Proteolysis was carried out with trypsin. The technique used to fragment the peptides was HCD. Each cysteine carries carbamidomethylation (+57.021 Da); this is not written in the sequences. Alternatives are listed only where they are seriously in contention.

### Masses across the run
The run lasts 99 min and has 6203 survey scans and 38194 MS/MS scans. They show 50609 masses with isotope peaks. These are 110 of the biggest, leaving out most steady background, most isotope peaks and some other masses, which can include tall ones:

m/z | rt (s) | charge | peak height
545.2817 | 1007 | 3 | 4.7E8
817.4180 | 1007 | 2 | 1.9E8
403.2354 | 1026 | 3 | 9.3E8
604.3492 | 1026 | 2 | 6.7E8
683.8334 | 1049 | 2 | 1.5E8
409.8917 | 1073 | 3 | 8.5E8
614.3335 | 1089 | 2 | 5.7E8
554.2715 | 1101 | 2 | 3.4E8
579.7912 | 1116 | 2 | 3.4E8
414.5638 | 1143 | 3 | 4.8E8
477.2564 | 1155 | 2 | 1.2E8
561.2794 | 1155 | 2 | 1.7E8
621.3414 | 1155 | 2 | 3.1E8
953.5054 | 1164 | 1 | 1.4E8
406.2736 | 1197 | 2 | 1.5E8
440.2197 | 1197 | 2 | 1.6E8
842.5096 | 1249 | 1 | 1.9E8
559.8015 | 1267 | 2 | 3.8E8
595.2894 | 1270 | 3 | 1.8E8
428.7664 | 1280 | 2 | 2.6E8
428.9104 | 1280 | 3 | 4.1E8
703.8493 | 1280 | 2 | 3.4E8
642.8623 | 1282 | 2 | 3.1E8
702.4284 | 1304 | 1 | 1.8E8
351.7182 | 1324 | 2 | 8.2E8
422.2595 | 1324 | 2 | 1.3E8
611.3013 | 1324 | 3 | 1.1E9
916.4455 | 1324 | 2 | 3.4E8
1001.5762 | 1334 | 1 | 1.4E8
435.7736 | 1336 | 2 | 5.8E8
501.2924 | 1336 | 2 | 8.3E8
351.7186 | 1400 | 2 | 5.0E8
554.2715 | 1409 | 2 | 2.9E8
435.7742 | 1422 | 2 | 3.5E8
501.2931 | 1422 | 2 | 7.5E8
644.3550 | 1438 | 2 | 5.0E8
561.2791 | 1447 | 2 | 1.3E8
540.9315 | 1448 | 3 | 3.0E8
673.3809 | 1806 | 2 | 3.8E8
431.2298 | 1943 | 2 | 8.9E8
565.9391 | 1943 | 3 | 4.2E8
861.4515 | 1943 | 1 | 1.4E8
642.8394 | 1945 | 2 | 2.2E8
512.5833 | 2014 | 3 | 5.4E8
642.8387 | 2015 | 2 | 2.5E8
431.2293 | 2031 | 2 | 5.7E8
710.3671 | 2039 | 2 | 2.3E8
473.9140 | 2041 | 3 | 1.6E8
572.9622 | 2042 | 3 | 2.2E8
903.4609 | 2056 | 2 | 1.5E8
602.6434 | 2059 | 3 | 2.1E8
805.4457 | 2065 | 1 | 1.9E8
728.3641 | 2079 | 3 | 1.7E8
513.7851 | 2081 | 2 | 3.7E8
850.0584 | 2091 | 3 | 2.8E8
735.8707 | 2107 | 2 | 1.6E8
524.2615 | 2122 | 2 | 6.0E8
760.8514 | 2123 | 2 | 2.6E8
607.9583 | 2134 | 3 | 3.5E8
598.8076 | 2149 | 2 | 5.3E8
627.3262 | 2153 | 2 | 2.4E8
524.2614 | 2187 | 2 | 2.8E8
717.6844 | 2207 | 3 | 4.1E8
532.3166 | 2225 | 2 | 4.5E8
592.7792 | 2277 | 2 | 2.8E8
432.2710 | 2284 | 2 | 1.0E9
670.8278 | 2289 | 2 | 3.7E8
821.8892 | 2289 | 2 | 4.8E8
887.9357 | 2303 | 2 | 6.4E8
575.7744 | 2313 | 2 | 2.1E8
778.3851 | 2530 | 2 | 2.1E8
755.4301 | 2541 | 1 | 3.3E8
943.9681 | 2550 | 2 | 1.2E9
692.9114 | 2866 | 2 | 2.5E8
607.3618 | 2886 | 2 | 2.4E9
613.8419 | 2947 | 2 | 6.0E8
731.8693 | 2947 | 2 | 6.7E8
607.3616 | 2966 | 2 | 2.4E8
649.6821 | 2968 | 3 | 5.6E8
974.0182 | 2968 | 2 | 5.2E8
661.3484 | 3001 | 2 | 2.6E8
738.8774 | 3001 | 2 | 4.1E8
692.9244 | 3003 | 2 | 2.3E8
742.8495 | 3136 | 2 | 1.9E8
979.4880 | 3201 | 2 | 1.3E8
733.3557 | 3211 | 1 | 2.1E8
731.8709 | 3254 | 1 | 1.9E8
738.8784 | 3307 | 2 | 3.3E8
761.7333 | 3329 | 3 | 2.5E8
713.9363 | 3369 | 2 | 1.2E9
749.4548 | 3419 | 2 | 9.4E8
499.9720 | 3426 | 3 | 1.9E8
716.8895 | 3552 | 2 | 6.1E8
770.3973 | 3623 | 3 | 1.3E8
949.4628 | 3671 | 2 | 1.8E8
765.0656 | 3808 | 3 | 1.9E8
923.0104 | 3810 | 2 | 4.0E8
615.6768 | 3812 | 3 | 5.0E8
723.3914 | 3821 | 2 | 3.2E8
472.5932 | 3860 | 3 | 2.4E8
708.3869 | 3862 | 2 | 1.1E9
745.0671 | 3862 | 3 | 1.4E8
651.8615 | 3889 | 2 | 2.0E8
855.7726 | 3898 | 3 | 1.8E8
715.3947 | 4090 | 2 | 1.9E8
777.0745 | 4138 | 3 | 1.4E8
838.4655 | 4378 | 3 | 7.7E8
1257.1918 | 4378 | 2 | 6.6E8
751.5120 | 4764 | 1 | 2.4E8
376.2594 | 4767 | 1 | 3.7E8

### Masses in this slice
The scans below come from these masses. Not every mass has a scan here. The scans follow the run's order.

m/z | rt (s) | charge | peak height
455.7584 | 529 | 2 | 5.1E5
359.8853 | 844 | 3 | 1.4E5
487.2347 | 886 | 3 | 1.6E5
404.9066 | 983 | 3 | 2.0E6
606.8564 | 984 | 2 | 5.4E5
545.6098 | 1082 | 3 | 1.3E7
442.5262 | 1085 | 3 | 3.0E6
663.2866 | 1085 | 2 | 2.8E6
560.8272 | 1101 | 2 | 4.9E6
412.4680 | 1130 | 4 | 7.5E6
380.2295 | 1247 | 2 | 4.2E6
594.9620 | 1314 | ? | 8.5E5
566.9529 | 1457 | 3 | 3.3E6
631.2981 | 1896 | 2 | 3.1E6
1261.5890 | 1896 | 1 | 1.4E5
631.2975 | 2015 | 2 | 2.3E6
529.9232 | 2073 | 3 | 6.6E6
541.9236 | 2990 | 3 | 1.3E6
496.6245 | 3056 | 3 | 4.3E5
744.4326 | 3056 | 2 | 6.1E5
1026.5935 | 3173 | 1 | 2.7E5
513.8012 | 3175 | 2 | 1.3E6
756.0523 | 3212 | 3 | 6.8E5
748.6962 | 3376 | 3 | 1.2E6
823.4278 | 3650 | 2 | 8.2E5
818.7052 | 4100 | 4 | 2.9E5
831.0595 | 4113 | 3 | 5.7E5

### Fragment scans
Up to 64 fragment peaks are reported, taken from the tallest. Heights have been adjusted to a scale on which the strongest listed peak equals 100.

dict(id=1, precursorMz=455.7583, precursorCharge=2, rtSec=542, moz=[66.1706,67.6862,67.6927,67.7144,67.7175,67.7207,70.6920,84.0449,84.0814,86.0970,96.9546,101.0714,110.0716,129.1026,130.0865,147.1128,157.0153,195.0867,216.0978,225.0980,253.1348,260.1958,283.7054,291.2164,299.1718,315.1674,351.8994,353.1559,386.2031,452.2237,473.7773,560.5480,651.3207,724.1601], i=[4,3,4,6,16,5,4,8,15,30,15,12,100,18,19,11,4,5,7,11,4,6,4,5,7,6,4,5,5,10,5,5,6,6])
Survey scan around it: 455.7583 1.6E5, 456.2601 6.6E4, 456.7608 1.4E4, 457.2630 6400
Likeliest peptide: HSQVAQIK (near certain)
Interpreted peaks: imm. H at 110.0716 | imm. L/I at 86.0970 | y1-NH3 at 130.0865 | y1-H2O at 129.1026 | imm. K-NH3 at 84.0814 | imm. Q at 101.0714 | b2 at 225.0980 | y1 at 147.1128 | b4 at 452.2237 | imm. Q-NH3 at 84.0449 | internal SQ at 216.0978 | internal QVA at 299.1718 | internal SQV at 315.1674 | y2 at 260.1958 | b6 at 651.3207 | internal SQVA at 386.2031 | b3 at 353.1559

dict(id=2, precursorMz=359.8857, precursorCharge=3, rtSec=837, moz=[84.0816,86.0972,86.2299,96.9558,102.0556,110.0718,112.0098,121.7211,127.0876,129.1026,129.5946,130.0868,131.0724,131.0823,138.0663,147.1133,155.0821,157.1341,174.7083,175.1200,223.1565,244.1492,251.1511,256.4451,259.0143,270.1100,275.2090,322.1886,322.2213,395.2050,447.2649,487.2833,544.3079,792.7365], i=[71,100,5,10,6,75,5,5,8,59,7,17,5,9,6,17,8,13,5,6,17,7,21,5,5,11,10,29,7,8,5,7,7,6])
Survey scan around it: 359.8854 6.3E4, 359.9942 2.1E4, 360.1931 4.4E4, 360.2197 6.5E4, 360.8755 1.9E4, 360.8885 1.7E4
Likeliest peptide: ALHIVGPDKK (near certain)
Interpreted peaks: imm. L/I at 86.0972 | imm. H at 110.0718 | imm. K-NH3 at 84.0816 | y1-H2O at 129.1026 | b3 at 322.1886 | internal LH at 251.1511 | y1-NH3 at 130.0868 | internal LH-CO at 223.1565 | y1 at 147.1133 | a2 at 157.1341 | internal GPD at 270.1100 | y2 at 275.2090 | internal GP-CO at 127.0876 | internal GP at 155.0821 | y2-NH3++ at 129.5946 | y4++ at 244.1492 | y5 at 544.3079 | y8++ at 447.2649

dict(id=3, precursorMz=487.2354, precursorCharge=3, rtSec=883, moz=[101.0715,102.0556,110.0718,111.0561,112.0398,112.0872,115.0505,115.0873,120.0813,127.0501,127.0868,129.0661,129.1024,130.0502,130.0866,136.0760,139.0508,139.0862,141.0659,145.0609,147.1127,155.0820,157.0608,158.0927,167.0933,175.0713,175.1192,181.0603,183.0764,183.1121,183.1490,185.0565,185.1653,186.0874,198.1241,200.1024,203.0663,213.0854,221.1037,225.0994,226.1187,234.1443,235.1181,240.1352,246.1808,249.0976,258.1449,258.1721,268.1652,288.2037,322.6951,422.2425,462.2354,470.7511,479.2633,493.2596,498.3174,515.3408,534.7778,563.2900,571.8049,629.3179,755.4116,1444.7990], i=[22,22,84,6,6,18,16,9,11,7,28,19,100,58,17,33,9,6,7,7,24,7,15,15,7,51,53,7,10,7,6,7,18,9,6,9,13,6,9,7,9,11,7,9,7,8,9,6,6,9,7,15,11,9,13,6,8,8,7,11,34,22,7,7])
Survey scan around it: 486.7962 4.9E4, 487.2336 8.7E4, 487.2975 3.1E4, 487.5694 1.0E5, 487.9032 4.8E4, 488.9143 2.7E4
Likeliest peptide: DSN(+0.98)GQNAQEALRR (very likely)
Interpreted peaks: y1 at 175.1192 | a2 at 175.0713 | y10++ at 571.8049 | imm. Q at 101.0715 | y11++ at 629.3179 | imm. E at 102.0556 | imm. R-NH3 at 112.0872 | y7++ at 422.2425 | y1-NH3 at 158.0927 | b2 at 203.0663 | y8++ at 479.2633 | y10-NH3++ at 563.2900 | y8-NH3++ at 470.7511 | y4-NH3 at 498.3174 | y4 at 515.3408 | y5++ at 322.6951 | y6-NH3 at 755.4116 | y9-NH3++ at 534.7778 | b2-H2O at 185.0565 | y4++ at 258.1721

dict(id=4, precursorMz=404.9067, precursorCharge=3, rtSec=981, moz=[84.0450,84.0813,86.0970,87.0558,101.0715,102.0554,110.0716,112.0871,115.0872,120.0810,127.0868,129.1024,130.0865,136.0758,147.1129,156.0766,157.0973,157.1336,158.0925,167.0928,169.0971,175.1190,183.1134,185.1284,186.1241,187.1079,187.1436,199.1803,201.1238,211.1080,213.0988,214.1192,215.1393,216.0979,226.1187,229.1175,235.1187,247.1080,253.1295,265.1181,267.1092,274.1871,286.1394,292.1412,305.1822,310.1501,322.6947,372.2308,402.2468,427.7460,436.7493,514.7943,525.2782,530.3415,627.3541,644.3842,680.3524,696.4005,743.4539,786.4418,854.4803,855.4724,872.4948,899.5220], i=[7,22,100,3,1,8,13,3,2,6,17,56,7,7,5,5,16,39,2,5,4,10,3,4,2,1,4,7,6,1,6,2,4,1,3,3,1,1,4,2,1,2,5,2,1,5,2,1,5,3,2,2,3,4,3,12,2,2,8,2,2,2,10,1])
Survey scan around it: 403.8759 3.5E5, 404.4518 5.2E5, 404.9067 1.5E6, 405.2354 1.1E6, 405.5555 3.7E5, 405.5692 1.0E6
Likeliest peptide: AIGVEVNKQVR (near certain)
Interpreted peaks: imm. L/I at 86.0970 | internal GV-CO at 129.1024 | a2 at 157.1336 | imm. K-NH3 at 84.0813 | internal GV at 157.0973 | y5 at 644.3842 | y1 at 175.1190 | y7 at 872.4948 | imm. E at 102.0554 | y6 at 743.4539 | imm. E-H2O at 84.0450 | internal VE-CO at 201.1238 | internal GVE at 286.1394 | y3 at 402.2468 | y4 at 530.3415 | b2 at 185.1284 | y7-H2O++ at 427.7460 | imm. R-NH3 at 112.0871 | y5-NH3 at 627.3541 | imm. N at 87.0558 | internal VE at 229.1175 | y2 at 274.1871 | y7-H2O at 854.4803 | y1-NH3 at 158.0925 | y7++ at 436.7493 | y9++ at 514.7943 | y7-NH3 at 855.4724 | internal VN at 214.1192 | internal VN-CO at 186.1241 | y5++ at 322.6947 | y6++ at 372.2308 | imm. Q at 101.0715 | internal VE-H2O at 211.1080

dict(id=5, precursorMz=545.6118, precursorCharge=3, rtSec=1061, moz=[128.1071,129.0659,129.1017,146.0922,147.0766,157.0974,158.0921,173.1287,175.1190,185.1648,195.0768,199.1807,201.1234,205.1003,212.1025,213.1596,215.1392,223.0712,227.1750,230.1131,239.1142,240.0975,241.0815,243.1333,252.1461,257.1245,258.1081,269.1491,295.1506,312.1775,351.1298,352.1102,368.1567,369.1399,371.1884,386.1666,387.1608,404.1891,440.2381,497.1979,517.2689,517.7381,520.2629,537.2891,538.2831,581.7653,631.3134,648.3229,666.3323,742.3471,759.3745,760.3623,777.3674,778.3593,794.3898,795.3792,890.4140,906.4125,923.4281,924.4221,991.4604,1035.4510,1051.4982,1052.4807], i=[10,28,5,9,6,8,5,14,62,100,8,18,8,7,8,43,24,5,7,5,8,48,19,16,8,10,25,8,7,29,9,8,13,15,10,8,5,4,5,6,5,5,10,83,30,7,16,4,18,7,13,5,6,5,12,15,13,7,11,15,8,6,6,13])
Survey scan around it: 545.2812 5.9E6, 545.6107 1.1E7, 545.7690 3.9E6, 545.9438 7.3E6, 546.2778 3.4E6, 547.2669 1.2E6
Likeliest peptide: VLLEQQEQ(+0.98)EPQHR (very likely)
Interpreted peaks: a2 at 185.1648 | y4 at 537.2891 | y1 at 175.1190 | internal EQ-H2O at 240.0975 | b2 at 213.1596 | y2 at 312.1775 | internal EQ at 258.1081 | internal LE-CO at 215.1392 | internal LL-CO at 199.1807 | y5 at 666.3323 | internal LE at 243.1333 | y7 at 924.4221 | y6 at 795.3792 | y12-H2O++ at 759.3745 | internal EQQ-H2O at 368.1567 | y8 at 1052.4807 | internal QQ at 257.1245 | y4-NH3 at 520.2629 | internal EQQ at 386.1666 | y4++ at 269.1491 | y9-H2O++ at 581.7653 | y7-H2O at 906.4125 | internal LL at 227.1750 | y2-NH3 at 295.1506 | y8-NH3 at 1035.4510 | y6-H2O at 777.3674 | y8-H2O++ at 517.7381 | y3 at 440.2381 | y1-NH3 at 158.0921 | internal EQ-CO at 230.1131 | y6-NH3 at 778.3593 | y5-H2O at 648.3229

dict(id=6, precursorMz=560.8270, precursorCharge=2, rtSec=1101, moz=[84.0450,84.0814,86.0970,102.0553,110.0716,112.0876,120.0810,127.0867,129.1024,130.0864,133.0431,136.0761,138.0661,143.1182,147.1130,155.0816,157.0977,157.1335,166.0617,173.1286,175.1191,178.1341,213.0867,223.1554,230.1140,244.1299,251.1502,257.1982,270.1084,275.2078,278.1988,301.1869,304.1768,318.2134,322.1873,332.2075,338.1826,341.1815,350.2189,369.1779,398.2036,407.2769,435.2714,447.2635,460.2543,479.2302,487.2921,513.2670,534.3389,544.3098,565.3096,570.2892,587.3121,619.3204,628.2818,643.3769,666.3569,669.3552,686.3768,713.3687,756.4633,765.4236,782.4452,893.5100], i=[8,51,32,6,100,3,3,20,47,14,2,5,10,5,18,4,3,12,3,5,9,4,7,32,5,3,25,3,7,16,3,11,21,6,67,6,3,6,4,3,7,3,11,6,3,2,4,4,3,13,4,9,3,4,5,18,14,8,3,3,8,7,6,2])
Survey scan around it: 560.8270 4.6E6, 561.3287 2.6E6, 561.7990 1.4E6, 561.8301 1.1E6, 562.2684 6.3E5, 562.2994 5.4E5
Likeliest peptide: no peptide assigned

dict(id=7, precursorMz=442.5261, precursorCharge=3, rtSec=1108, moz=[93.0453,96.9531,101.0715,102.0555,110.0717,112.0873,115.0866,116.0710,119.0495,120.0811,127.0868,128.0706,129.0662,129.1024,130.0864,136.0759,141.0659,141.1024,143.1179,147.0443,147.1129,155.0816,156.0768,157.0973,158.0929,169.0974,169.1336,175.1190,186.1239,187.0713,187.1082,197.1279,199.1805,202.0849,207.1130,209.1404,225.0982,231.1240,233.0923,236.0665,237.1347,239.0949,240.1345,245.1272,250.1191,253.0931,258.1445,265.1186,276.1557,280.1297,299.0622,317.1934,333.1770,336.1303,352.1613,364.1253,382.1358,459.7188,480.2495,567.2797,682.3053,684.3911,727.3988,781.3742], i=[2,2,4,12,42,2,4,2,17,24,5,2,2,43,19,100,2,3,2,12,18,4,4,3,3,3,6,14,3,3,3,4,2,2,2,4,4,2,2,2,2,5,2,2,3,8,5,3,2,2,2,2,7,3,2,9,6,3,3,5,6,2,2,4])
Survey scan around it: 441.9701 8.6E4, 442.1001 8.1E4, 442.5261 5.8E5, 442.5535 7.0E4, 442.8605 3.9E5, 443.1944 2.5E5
Likeliest peptide: YEDHVDSFGEK (near certain)
Interpreted peaks: imm. Y at 136.0759 | y1-H2O at 129.1024 | imm. H at 110.0717 | imm. F at 120.0811 | y1-NH3 at 130.0864 | y1 at 147.1129 | imm. E at 102.0555 | internal EDH-H2O at 364.1253 | internal DH at 253.0931 | y3 at 333.1770 | internal EDH at 382.1358 | y6 at 682.3053 | y2-H2O at 258.1445 | y5 at 567.2797 | internal DH-CO at 225.0982 | internal HV-CO at 209.1404 | y7 at 781.3742 | y8++ at 459.7188 | y4 at 480.2495 | a2 at 265.1186 | internal GE at 187.0713 | internal HV at 237.1347 | y2 at 276.1557 | internal DHV at 352.1613

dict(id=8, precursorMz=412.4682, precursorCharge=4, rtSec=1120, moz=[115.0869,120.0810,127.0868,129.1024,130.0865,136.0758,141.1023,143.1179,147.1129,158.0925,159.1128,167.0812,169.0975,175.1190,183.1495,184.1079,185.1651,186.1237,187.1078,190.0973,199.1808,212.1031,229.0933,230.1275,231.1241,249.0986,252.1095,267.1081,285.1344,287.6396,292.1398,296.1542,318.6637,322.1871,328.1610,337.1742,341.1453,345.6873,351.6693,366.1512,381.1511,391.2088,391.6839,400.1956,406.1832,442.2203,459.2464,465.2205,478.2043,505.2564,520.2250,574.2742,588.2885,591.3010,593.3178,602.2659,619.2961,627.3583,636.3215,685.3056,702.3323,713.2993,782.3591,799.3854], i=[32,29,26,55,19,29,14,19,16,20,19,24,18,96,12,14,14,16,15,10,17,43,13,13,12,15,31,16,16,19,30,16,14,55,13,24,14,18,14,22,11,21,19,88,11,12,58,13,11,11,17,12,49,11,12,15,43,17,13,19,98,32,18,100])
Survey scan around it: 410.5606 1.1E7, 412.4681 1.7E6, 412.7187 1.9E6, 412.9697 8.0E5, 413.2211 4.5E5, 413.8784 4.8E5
Likeliest peptide: VK(+43.01)HNNVIPNEHFR (toss-up); (+43.01)-VKHNNVIPNEHFR (long shot)
The site of the modification is ambiguous.
Interpreted peaks (top candidate): y6 at 799.3854 | y5 at 702.3323 | y1 at 175.1190 | y6++ at 400.1956 | y3 at 459.2464 | y2 at 322.1871 | y4 at 588.2885 | b5-NH3 at 619.2961 | internal PN at 212.1031 | internal HN at 252.1095 | imm. F at 120.0810 | b2-H2O++ at 127.0868 | internal HNN at 366.1512 | b3-NH3 at 391.2088 | y1-NH3 at 158.0925 | y6-NH3++ at 391.6839 | y5-NH3 at 685.3056 | y6-NH3 at 782.3591 | internal EH at 267.1081 | internal HF at 285.1344 | internal EH-H2O at 249.0986 | b5++ at 318.6637 | internal PNE at 341.1453 | y5++ at 351.6693 | internal PN-CO at 184.1079 | internal NN at 229.0933 | internal HNNV at 465.2205 | b5 at 636.3215 | internal NNV at 328.1610 | y3++ at 230.1275 | y3-NH3 at 442.2203 | internal PNEH at 478.2043 | b4-NH3 at 505.2564 | internal NEH at 381.1511

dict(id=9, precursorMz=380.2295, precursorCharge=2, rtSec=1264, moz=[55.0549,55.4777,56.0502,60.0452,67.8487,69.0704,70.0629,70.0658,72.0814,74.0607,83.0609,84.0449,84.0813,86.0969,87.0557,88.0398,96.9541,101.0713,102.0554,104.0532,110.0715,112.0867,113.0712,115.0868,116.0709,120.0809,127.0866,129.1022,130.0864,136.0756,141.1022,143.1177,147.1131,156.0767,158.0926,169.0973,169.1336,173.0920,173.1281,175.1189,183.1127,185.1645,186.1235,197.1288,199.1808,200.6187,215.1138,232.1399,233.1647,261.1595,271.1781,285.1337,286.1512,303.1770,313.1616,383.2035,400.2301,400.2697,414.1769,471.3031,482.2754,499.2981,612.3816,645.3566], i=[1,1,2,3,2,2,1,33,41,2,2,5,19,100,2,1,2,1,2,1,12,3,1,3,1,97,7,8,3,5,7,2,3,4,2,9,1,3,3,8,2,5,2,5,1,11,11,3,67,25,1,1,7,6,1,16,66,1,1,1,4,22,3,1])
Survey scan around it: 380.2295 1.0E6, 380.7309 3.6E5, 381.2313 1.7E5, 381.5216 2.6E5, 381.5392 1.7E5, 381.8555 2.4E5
Likeliest peptide: LFVPAGR (near certain)
Interpreted peaks: imm. L/I at 86.0969 | imm. F at 120.0809 | a2 at 233.1647 | y4 at 400.2301 | imm. V at 72.0814 | imm. P at 70.0658 | b2 at 261.1595 | y5 at 499.2981 | y4-NH3 at 383.2035 | y4++ at 200.6187 | y2-NH3 at 215.1138 | internal PA at 169.0973 | y1 at 175.1189 | internal PA-CO at 141.1022 | y3-NH3 at 286.1512 | y3 at 303.1770 | internal VP at 197.1288 | y5-NH3 at 482.2754 | y2 at 232.1399 | imm. R-NH3 at 112.0867 | y1-NH3 at 158.0926 | internal VP-CO at 169.1336

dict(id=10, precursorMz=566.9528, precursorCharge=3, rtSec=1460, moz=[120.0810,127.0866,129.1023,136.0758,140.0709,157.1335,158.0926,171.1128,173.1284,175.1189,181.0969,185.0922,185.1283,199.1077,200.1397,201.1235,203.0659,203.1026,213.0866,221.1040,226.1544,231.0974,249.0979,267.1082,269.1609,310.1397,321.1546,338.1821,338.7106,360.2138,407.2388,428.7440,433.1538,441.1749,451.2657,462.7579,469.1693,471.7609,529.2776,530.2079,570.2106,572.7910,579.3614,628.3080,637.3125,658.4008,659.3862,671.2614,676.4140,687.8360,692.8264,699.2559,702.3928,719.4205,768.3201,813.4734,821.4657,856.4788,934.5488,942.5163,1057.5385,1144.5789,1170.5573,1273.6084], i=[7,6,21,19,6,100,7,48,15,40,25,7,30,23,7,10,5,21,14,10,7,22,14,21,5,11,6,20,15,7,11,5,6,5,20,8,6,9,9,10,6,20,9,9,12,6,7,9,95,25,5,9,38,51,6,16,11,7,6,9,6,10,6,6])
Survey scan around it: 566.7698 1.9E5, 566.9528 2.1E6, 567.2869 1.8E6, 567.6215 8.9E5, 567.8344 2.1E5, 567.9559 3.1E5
Likeliest peptide: no peptide assigned

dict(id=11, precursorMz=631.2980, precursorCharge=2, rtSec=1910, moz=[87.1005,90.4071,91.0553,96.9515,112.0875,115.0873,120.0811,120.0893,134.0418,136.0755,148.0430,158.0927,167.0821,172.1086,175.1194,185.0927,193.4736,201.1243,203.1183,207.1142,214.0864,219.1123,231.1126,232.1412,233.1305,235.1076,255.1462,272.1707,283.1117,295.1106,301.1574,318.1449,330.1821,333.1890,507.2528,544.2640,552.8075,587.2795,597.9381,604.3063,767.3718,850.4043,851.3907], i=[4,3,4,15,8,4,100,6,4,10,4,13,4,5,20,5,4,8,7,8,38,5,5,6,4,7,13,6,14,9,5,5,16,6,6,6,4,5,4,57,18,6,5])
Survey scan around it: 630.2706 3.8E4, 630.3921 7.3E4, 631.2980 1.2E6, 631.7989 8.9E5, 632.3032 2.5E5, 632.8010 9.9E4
Likeliest peptide: LSFM(+15.99)YPSSTGR (near certain)
Interpreted peaks: imm. F at 120.0811 | y6 at 604.3063 | y1 at 175.1194 | y7 at 767.3718 | b3-H2O at 330.1821 | y1-NH3 at 158.0927 | imm. Y at 136.0755 | internal FM(+15.99) at 295.1106 | imm. R-NH3 at 112.0875 | b2 at 201.1243 | internal SF-CO at 207.1142 | internal SF at 235.1076 | y8-CH4SO at 850.4043 | y3 at 333.1890 | y2 at 232.1412 | y5 at 507.2528 | internal PS at 185.0927 | y6-NH3 at 587.2795 | internal PS-H2O at 167.0821

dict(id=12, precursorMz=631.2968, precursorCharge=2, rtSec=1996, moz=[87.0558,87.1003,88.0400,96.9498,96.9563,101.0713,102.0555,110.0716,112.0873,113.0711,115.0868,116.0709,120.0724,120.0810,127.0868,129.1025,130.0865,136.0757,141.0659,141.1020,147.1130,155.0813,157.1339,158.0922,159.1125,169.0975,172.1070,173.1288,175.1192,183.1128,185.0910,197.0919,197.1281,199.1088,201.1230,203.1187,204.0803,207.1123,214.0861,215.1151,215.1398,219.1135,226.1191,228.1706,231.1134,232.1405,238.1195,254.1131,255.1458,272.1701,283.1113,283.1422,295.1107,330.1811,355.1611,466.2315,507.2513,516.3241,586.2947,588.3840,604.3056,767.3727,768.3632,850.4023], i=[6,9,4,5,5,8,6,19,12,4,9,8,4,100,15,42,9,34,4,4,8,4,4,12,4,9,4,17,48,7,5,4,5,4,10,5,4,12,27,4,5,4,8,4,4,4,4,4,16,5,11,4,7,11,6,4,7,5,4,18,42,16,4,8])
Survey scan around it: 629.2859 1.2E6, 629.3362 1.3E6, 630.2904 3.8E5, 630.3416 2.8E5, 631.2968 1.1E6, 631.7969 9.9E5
The same precursor as scan 11. Recurring here: that scan's b2, y1, y2, y5, y6 and y7.
Likeliest peptide: LSFM(+15.99)YPSSTGR (near certain)
Interpreted peaks: imm. F at 120.0810 | y1 at 175.1192 | y6 at 604.3056 | imm. Y at 136.0757 | a2 at 173.1288 | y7 at 767.3727 | y1-NH3 at 158.0922 | imm. R-NH3 at 112.0873 | b3-H2O at 330.1811 | b2 at 201.1230 | y8-CH4SO at 850.4023 | y5 at 507.2513 | internal FM(+15.99) at 295.1107 | b2-H2O at 183.1128 | internal PS at 185.0910 | y6-H2O at 586.2947 | y2 at 232.1405 | y2-NH3 at 215.1151

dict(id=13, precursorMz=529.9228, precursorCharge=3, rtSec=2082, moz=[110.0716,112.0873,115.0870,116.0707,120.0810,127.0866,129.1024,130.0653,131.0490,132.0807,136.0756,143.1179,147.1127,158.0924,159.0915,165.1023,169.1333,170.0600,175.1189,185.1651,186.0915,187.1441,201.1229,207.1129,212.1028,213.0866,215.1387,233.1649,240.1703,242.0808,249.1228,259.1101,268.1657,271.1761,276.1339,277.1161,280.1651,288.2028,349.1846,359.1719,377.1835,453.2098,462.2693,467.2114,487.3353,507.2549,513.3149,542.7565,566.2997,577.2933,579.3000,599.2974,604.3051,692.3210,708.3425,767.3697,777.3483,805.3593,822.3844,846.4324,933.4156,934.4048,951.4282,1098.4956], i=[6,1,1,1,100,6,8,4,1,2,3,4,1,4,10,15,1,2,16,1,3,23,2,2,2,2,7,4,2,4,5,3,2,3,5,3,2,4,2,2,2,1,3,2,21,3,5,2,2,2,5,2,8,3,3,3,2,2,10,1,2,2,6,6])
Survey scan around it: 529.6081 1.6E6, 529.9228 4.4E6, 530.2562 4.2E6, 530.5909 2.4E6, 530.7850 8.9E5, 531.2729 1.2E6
Likeliest peptide: FQTLFENEN(-17.03)GHIR (likely)
Interpreted peaks: imm. F at 120.0810 | internal TL-CO at 187.1441 | y1 at 175.1189 | y7 at 822.3844 | internal TL at 215.1387 | y8 at 951.4282 | imm. H at 110.0716 | y9 at 1098.4956 | internal FE-CO at 249.1228 | b2 at 276.1339 | y5 at 579.3000 | y1-NH3 at 158.0924 | y2 at 288.2028 | y6 at 708.3425 | y2-NH3 at 271.1761 | b2-NH3 at 259.1101 | internal FE at 277.1161 | y8-NH3 at 934.4048 | a3 at 349.1846 | y7-NH3 at 805.3593 | y8-H2O at 933.4156 | b3-H2O at 359.1719 | y8-H2O++ at 467.2114 | b3 at 377.1835 | imm. R-NH3 at 112.0873

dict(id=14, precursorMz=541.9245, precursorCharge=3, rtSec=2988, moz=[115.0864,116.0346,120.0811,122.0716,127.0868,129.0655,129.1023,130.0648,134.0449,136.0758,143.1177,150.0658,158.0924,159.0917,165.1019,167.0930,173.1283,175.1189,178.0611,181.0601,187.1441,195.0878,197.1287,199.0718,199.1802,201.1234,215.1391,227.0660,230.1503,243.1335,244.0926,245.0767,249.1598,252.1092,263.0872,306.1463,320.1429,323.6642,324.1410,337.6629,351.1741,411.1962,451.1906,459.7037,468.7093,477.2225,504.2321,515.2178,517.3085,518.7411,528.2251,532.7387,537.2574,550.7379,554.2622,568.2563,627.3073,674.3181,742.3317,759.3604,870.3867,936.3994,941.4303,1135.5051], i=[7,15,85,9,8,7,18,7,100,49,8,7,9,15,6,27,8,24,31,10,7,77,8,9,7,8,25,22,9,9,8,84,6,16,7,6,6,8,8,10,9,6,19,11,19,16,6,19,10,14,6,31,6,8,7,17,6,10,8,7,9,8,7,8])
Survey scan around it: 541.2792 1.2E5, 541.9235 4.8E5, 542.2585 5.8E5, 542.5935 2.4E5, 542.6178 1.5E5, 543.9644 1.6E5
Likeliest peptide: GHGVWHFDQALLED (near certain)
Interpreted peaks: y1 at 134.0449 | imm. F at 120.0811 | y2-H2O at 245.0767 | b2 at 195.0878 | b9++ at 532.7387 | a2 at 167.0930 | internal LE-CO at 215.1391 | b8++ at 468.7093 | b10++ at 568.2563 | b3 at 252.1092 | y1-H2O at 116.0346 | imm. W at 159.0917 | b8-H2O++ at 459.7037 | b6++ at 337.6629 | b6 at 674.3181 | internal LE at 243.1335 | b4 at 351.1741 | internal DQ at 244.0926 | b10 at 1135.5051 | y2 at 263.0872 | b7++ at 411.1962 | b5 at 537.2574

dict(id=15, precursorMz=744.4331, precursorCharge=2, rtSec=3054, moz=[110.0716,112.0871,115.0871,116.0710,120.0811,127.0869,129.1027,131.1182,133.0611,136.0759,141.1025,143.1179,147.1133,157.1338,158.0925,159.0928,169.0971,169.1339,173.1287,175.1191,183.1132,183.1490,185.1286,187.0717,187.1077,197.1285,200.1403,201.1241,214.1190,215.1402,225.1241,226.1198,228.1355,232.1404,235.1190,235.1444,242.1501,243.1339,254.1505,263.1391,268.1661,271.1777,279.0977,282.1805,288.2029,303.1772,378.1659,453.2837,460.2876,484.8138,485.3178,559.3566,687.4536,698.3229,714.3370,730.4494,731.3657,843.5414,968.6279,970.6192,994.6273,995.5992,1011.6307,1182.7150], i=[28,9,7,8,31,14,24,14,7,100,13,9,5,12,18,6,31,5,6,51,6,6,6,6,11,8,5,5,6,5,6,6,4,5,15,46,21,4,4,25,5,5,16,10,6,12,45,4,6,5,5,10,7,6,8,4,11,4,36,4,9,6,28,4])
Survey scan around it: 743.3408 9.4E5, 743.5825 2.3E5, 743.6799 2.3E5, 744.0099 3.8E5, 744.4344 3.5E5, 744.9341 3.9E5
Likeliest peptide: VYDVPAIK(+43.01)VTALR (very likely)
Interpreted peaks: imm. Y at 136.0759 | y1 at 175.1191 | a2 at 235.1444 | b3 at 378.1659 | internal PA at 169.0971 | y9 at 1011.6307 | b2 at 263.1391 | y1-NH3 at 158.0925 | internal YD at 279.0977 | internal PA-CO at 141.1025 | internal AI-CO at 157.1338 | y5 at 559.3566 | internal PAI at 282.1805 | imm. R-NH3 at 112.0871 | internal VP at 197.1285 | y4 at 460.2876 | y2 at 288.2029 | internal AI at 185.1286 | internal VT-H2O at 183.1132 | internal VT-CO at 173.1287 | internal VT at 201.1241 | internal VPA at 268.1661 | internal VP-CO at 169.1339 | y2-NH3 at 271.1777 | internal PAIK(+43.01) at 453.2837 | y7 at 843.5414

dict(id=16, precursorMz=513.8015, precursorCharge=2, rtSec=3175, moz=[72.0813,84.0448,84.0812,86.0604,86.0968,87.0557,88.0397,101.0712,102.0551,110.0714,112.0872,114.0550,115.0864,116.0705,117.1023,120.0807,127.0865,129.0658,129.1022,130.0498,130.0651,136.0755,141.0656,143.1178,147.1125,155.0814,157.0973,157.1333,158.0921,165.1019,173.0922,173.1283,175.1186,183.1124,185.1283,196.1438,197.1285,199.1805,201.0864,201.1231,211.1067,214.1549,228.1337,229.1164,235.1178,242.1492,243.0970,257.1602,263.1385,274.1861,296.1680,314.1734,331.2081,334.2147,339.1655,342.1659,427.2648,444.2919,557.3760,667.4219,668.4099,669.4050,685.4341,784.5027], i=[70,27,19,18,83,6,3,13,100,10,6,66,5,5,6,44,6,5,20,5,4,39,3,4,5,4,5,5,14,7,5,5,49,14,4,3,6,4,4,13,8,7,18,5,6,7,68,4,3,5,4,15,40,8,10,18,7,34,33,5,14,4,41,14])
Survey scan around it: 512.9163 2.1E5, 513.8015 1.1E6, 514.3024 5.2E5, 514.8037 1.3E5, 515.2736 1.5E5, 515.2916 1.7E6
Likeliest peptide: (+42.01)-AEVQLLGVR (near certain)
Interpreted peaks: imm. E at 102.0551 | imm. L/I at 86.0968 | imm. V at 72.0813 | b2 at 243.0970 | b1 at 114.0550 | y1 at 175.1186 | y6 at 685.4341 | y3 at 331.2081 | y4 at 444.2919 | y5 at 557.3760 | imm. E-H2O at 84.0448 | internal GV-CO at 129.1022 | internal VQ at 228.1337 | a1 at 86.0604 | b3 at 342.1659 | a3 at 314.1734 | y7 at 784.5027 | y1-NH3 at 158.0921 | y6-NH3 at 668.4099 | internal EV-CO at 201.1231 | imm. Q at 101.0712 | internal EV-H2O at 211.1067 | internal QL at 242.1492 | internal QL-CO at 214.1549 | y4-NH3 at 427.2648 | imm. R-NH3 at 112.0872 | internal GV at 157.0973 | internal EV at 229.1164 | y2 at 274.1861 | y2-NH3 at 257.1602

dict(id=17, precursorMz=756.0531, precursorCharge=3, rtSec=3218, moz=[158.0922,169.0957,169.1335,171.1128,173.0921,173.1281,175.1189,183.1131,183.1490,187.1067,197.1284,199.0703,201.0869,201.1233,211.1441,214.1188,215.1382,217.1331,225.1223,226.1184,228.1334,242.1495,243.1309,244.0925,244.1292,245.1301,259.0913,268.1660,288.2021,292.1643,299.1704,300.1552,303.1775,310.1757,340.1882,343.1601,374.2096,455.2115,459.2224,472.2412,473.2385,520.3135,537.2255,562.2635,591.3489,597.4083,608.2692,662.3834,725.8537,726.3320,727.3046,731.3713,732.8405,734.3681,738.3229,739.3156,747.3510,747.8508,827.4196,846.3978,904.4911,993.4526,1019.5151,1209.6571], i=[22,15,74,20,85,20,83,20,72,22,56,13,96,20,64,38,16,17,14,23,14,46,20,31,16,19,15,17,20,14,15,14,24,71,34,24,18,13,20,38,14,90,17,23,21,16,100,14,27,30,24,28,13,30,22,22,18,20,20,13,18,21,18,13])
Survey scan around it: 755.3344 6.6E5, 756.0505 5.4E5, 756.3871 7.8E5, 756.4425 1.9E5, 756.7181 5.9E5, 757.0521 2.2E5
Likeliest peptide: AEFPVFDKVDVN(+0.98)GANAAPIYK (very likely)
Interpreted peaks: b2 at 201.0869 | y4 at 520.3135 | a2 at 173.0921 | y2 at 310.1757 | internal N(+0.98)GA at 244.0925 | internal VN(+0.98)GA at 343.1601 | y5 at 591.3489 | b8-NH3++ at 459.2224 | y10 at 1019.5151 | internal PIY at 374.2096 | y9 at 904.4911 | internal EFPV at 473.2385 | y2-H2O at 292.1643 | y6 at 662.3834

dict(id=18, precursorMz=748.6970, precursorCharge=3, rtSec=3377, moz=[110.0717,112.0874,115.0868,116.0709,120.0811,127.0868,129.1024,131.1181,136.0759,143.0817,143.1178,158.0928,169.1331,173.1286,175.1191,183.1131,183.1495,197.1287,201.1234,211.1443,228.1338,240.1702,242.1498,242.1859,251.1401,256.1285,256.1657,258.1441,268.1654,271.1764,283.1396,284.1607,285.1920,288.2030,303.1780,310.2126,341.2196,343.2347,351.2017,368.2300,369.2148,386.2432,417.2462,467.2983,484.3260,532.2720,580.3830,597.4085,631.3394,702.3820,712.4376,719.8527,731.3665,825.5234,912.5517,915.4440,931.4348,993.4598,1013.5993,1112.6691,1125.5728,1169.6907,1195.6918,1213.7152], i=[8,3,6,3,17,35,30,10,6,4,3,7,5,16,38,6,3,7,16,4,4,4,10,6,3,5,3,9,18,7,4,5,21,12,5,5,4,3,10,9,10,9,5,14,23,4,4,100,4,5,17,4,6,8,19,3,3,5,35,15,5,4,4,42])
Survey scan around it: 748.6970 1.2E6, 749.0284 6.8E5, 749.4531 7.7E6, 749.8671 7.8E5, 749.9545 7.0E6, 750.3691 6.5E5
Likeliest peptide: AALALHDCFSNLNDAVDEIR (very likely)
Interpreted peaks: y1 at 175.1191 | imm. F at 120.0811 | y2 at 288.2030 | imm. H at 110.0717 | y1-NH3 at 158.0928 | y2-NH3 at 271.1764 | a2 at 115.0868 | y6 at 702.3820 | y3 at 417.2462 | y4 at 532.2720 | b2 at 143.0817 | y5 at 631.3394 | imm. R-NH3 at 112.0874 | b3 at 256.1657

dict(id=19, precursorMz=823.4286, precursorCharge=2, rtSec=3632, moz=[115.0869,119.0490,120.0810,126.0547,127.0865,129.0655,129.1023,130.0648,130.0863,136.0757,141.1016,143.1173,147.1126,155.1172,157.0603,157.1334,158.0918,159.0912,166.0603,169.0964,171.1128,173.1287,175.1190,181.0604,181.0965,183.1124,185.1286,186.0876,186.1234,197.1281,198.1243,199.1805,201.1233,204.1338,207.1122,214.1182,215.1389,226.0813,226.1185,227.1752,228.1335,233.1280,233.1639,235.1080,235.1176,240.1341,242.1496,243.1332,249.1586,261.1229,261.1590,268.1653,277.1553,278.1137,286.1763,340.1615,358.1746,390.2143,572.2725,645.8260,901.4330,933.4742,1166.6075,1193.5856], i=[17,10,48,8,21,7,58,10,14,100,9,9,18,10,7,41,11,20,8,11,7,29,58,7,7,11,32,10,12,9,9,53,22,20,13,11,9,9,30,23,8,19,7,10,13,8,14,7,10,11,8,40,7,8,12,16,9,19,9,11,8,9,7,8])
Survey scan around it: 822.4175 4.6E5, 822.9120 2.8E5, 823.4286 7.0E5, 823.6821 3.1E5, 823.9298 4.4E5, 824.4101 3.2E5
Likeliest peptide: LLEPPYVDSIEWGK (near certain)
Interpreted peaks: imm. Y at 136.0757 | y1-H2O at 129.1023 | a2 at 199.1805 | b2 at 227.1752 | imm. W at 159.0912 | y2 at 204.1338 | y3 at 390.2143 | y1 at 147.1126 | y1-NH3 at 130.0863 | y2-H2O at 186.1234 | y11++ at 645.8260 | internal PPYVD at 572.2725 | y8 at 933.4742 | internal PPY at 358.1746 | y10 at 1193.5856

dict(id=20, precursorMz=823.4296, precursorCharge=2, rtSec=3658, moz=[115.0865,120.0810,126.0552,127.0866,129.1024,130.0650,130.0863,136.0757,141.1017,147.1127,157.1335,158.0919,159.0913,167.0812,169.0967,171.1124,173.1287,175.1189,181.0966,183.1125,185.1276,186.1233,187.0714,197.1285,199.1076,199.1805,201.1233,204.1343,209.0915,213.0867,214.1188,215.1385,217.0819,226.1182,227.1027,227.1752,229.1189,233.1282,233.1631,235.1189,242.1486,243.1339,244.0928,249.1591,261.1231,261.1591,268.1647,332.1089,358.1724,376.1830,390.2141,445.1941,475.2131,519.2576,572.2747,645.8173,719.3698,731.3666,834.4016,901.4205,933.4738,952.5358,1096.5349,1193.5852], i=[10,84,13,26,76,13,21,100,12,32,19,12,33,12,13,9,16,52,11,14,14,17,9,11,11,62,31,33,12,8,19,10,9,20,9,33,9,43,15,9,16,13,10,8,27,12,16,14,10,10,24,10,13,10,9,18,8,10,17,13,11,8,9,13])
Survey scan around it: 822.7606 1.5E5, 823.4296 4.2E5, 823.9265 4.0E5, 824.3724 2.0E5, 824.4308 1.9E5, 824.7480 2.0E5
The same precursor as scan 19 and at about the same time. The peaks in common include scan 19's b2, y1, y2, y3, y8, y10 and y11++.
Likeliest peptide: LLEPPYVDSIEWGK (near certain)
Interpreted peaks: imm. Y at 136.0757 | y1-H2O at 129.1024 | a2 at 199.1805 | y2 at 204.1343 | b2 at 227.1752 | imm. W at 159.0913 | y1 at 147.1127 | y3 at 390.2141 | y1-NH3 at 130.0863 | y11++ at 645.8173 | y7 at 834.4016 | y2-H2O at 186.1233 | y10 at 1193.5852 | y8 at 933.4738 | y4 at 519.2576 | internal DSIE at 445.1941 | y9 at 1096.5349 | internal PPYVD at 572.2747 | y6 at 719.3698

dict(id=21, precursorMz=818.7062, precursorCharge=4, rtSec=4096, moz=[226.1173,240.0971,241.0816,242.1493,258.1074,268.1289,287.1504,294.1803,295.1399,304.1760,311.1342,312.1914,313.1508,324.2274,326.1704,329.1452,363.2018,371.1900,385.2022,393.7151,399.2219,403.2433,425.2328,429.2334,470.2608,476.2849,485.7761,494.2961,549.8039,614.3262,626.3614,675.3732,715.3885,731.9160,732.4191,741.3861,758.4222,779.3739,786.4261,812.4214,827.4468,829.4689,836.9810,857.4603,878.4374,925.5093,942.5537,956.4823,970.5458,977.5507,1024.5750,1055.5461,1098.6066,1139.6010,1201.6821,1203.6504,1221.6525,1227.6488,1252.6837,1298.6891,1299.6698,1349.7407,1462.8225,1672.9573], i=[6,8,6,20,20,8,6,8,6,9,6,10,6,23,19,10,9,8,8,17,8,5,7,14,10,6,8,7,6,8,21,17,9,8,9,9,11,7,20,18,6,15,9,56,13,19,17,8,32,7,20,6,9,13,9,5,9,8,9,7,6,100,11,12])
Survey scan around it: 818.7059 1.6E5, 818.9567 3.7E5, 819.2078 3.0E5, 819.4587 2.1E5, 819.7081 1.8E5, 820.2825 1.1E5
Likeliest peptide: FRVPTNAALQEALSTPILPLDVLADRPPEK (near certain)
Interpreted peaks: y12 at 1349.7407 | b8 at 857.4603 | b9 at 970.5458 | internal PIL at 324.2274 | y5 at 626.3614 | internal LQ at 242.1493 | internal QE at 258.1074 | y9 at 1024.5750 | b7 at 786.4261 | internal PLD at 326.1704 | y8 at 925.5093 | y7 at 812.4214 | y12++ at 675.3732 | b7++ at 393.7151 | a9 at 942.5537 | y23+++ at 829.4689 | b8++ at 429.2334 | y10 at 1139.6010 | y15 at 1672.9573 | y13 at 1462.8225 | y4 at 470.2608 | internal QEA at 329.1452 | internal TPI at 312.1914 | b2 at 304.1760 | y6 at 741.3861 | b6 at 715.3885 | y11 at 1252.6837 | b10 at 1098.6066 | y13++ isotope at 732.4191 | y15++ at 836.9810 | b11++ at 614.3262 | y13++ at 731.9160 | b7-NH3++ at 385.2022 | internal QE-H2O at 240.0971 | internal LQE at 371.1900 | b11 at 1227.6488 | b9++ at 485.7761 | internal TPI-H2O at 294.1803 | internal LSTP at 399.2219 | b12 at 1298.6891 | b10++ at 549.8039 | internal PTN at 313.1508 | b2-NH3 at 287.1504 | internal PTN-H2O at 295.1399 | internal QEA-H2O at 311.1342 | b3 at 403.2433

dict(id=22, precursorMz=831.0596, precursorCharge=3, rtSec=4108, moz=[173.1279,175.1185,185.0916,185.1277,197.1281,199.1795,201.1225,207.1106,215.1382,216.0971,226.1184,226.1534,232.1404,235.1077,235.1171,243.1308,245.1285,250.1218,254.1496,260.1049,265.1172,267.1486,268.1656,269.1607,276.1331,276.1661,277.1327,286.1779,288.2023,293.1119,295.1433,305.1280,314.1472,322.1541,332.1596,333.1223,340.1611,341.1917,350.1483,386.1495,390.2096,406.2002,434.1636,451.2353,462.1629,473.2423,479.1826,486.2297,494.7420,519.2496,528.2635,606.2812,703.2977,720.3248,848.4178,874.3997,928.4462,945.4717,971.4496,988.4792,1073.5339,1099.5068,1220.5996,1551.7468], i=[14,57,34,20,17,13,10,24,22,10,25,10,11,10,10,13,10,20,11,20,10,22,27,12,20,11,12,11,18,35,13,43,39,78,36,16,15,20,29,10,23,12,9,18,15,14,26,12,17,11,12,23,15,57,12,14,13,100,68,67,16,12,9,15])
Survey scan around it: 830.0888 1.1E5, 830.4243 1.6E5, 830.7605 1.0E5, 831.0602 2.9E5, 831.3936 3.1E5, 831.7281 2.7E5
Likeliest peptide: none found

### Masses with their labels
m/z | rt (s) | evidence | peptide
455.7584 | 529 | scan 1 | HSQVAQIK
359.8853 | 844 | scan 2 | ALHIVGPDKK
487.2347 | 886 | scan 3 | DSN(+0.98)GQNAQEALRR
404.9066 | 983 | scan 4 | AIGVEVNKQVR
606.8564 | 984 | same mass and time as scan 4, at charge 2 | AIGVEVNKQVR
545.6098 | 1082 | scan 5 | VLLEQQEQ(+0.98)EPQHR
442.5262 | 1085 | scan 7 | YEDHVDSFGEK
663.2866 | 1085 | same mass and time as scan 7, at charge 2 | YEDHVDSFGEK
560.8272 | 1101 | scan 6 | unknown
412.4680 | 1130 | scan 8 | VK(+43.01)HNNVIPNEHFR (site uncertain)
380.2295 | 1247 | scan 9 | LFVPAGR
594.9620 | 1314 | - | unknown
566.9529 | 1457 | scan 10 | unknown
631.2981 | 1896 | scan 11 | LSFM(+15.99)YPSSTGR
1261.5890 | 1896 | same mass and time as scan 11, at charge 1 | LSFM(+15.99)YPSSTGR
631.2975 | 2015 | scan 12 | LSFM(+15.99)YPSSTGR
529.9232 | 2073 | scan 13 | FQTLFENEN(-17.03)GHIR (uncertain)
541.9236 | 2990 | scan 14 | GHGVWHFDQALLED
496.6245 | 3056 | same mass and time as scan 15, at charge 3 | VYDVPAIK(+43.01)VTALR
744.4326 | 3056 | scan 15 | VYDVPAIK(+43.01)VTALR
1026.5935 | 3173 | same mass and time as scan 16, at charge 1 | (+42.01)-AEVQLLGVR
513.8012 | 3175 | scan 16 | (+42.01)-AEVQLLGVR
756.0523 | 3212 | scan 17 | AEFPVFDKVDVN(+0.98)GANAAPIYK
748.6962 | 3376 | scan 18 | AALALHDCFSNLNDAVDEIR
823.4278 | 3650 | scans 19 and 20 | LLEPPYVDSIEWGK
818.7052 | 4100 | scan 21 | FRVPTNAALQEALSTPILPLDVLADRPPEK
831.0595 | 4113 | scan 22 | unknown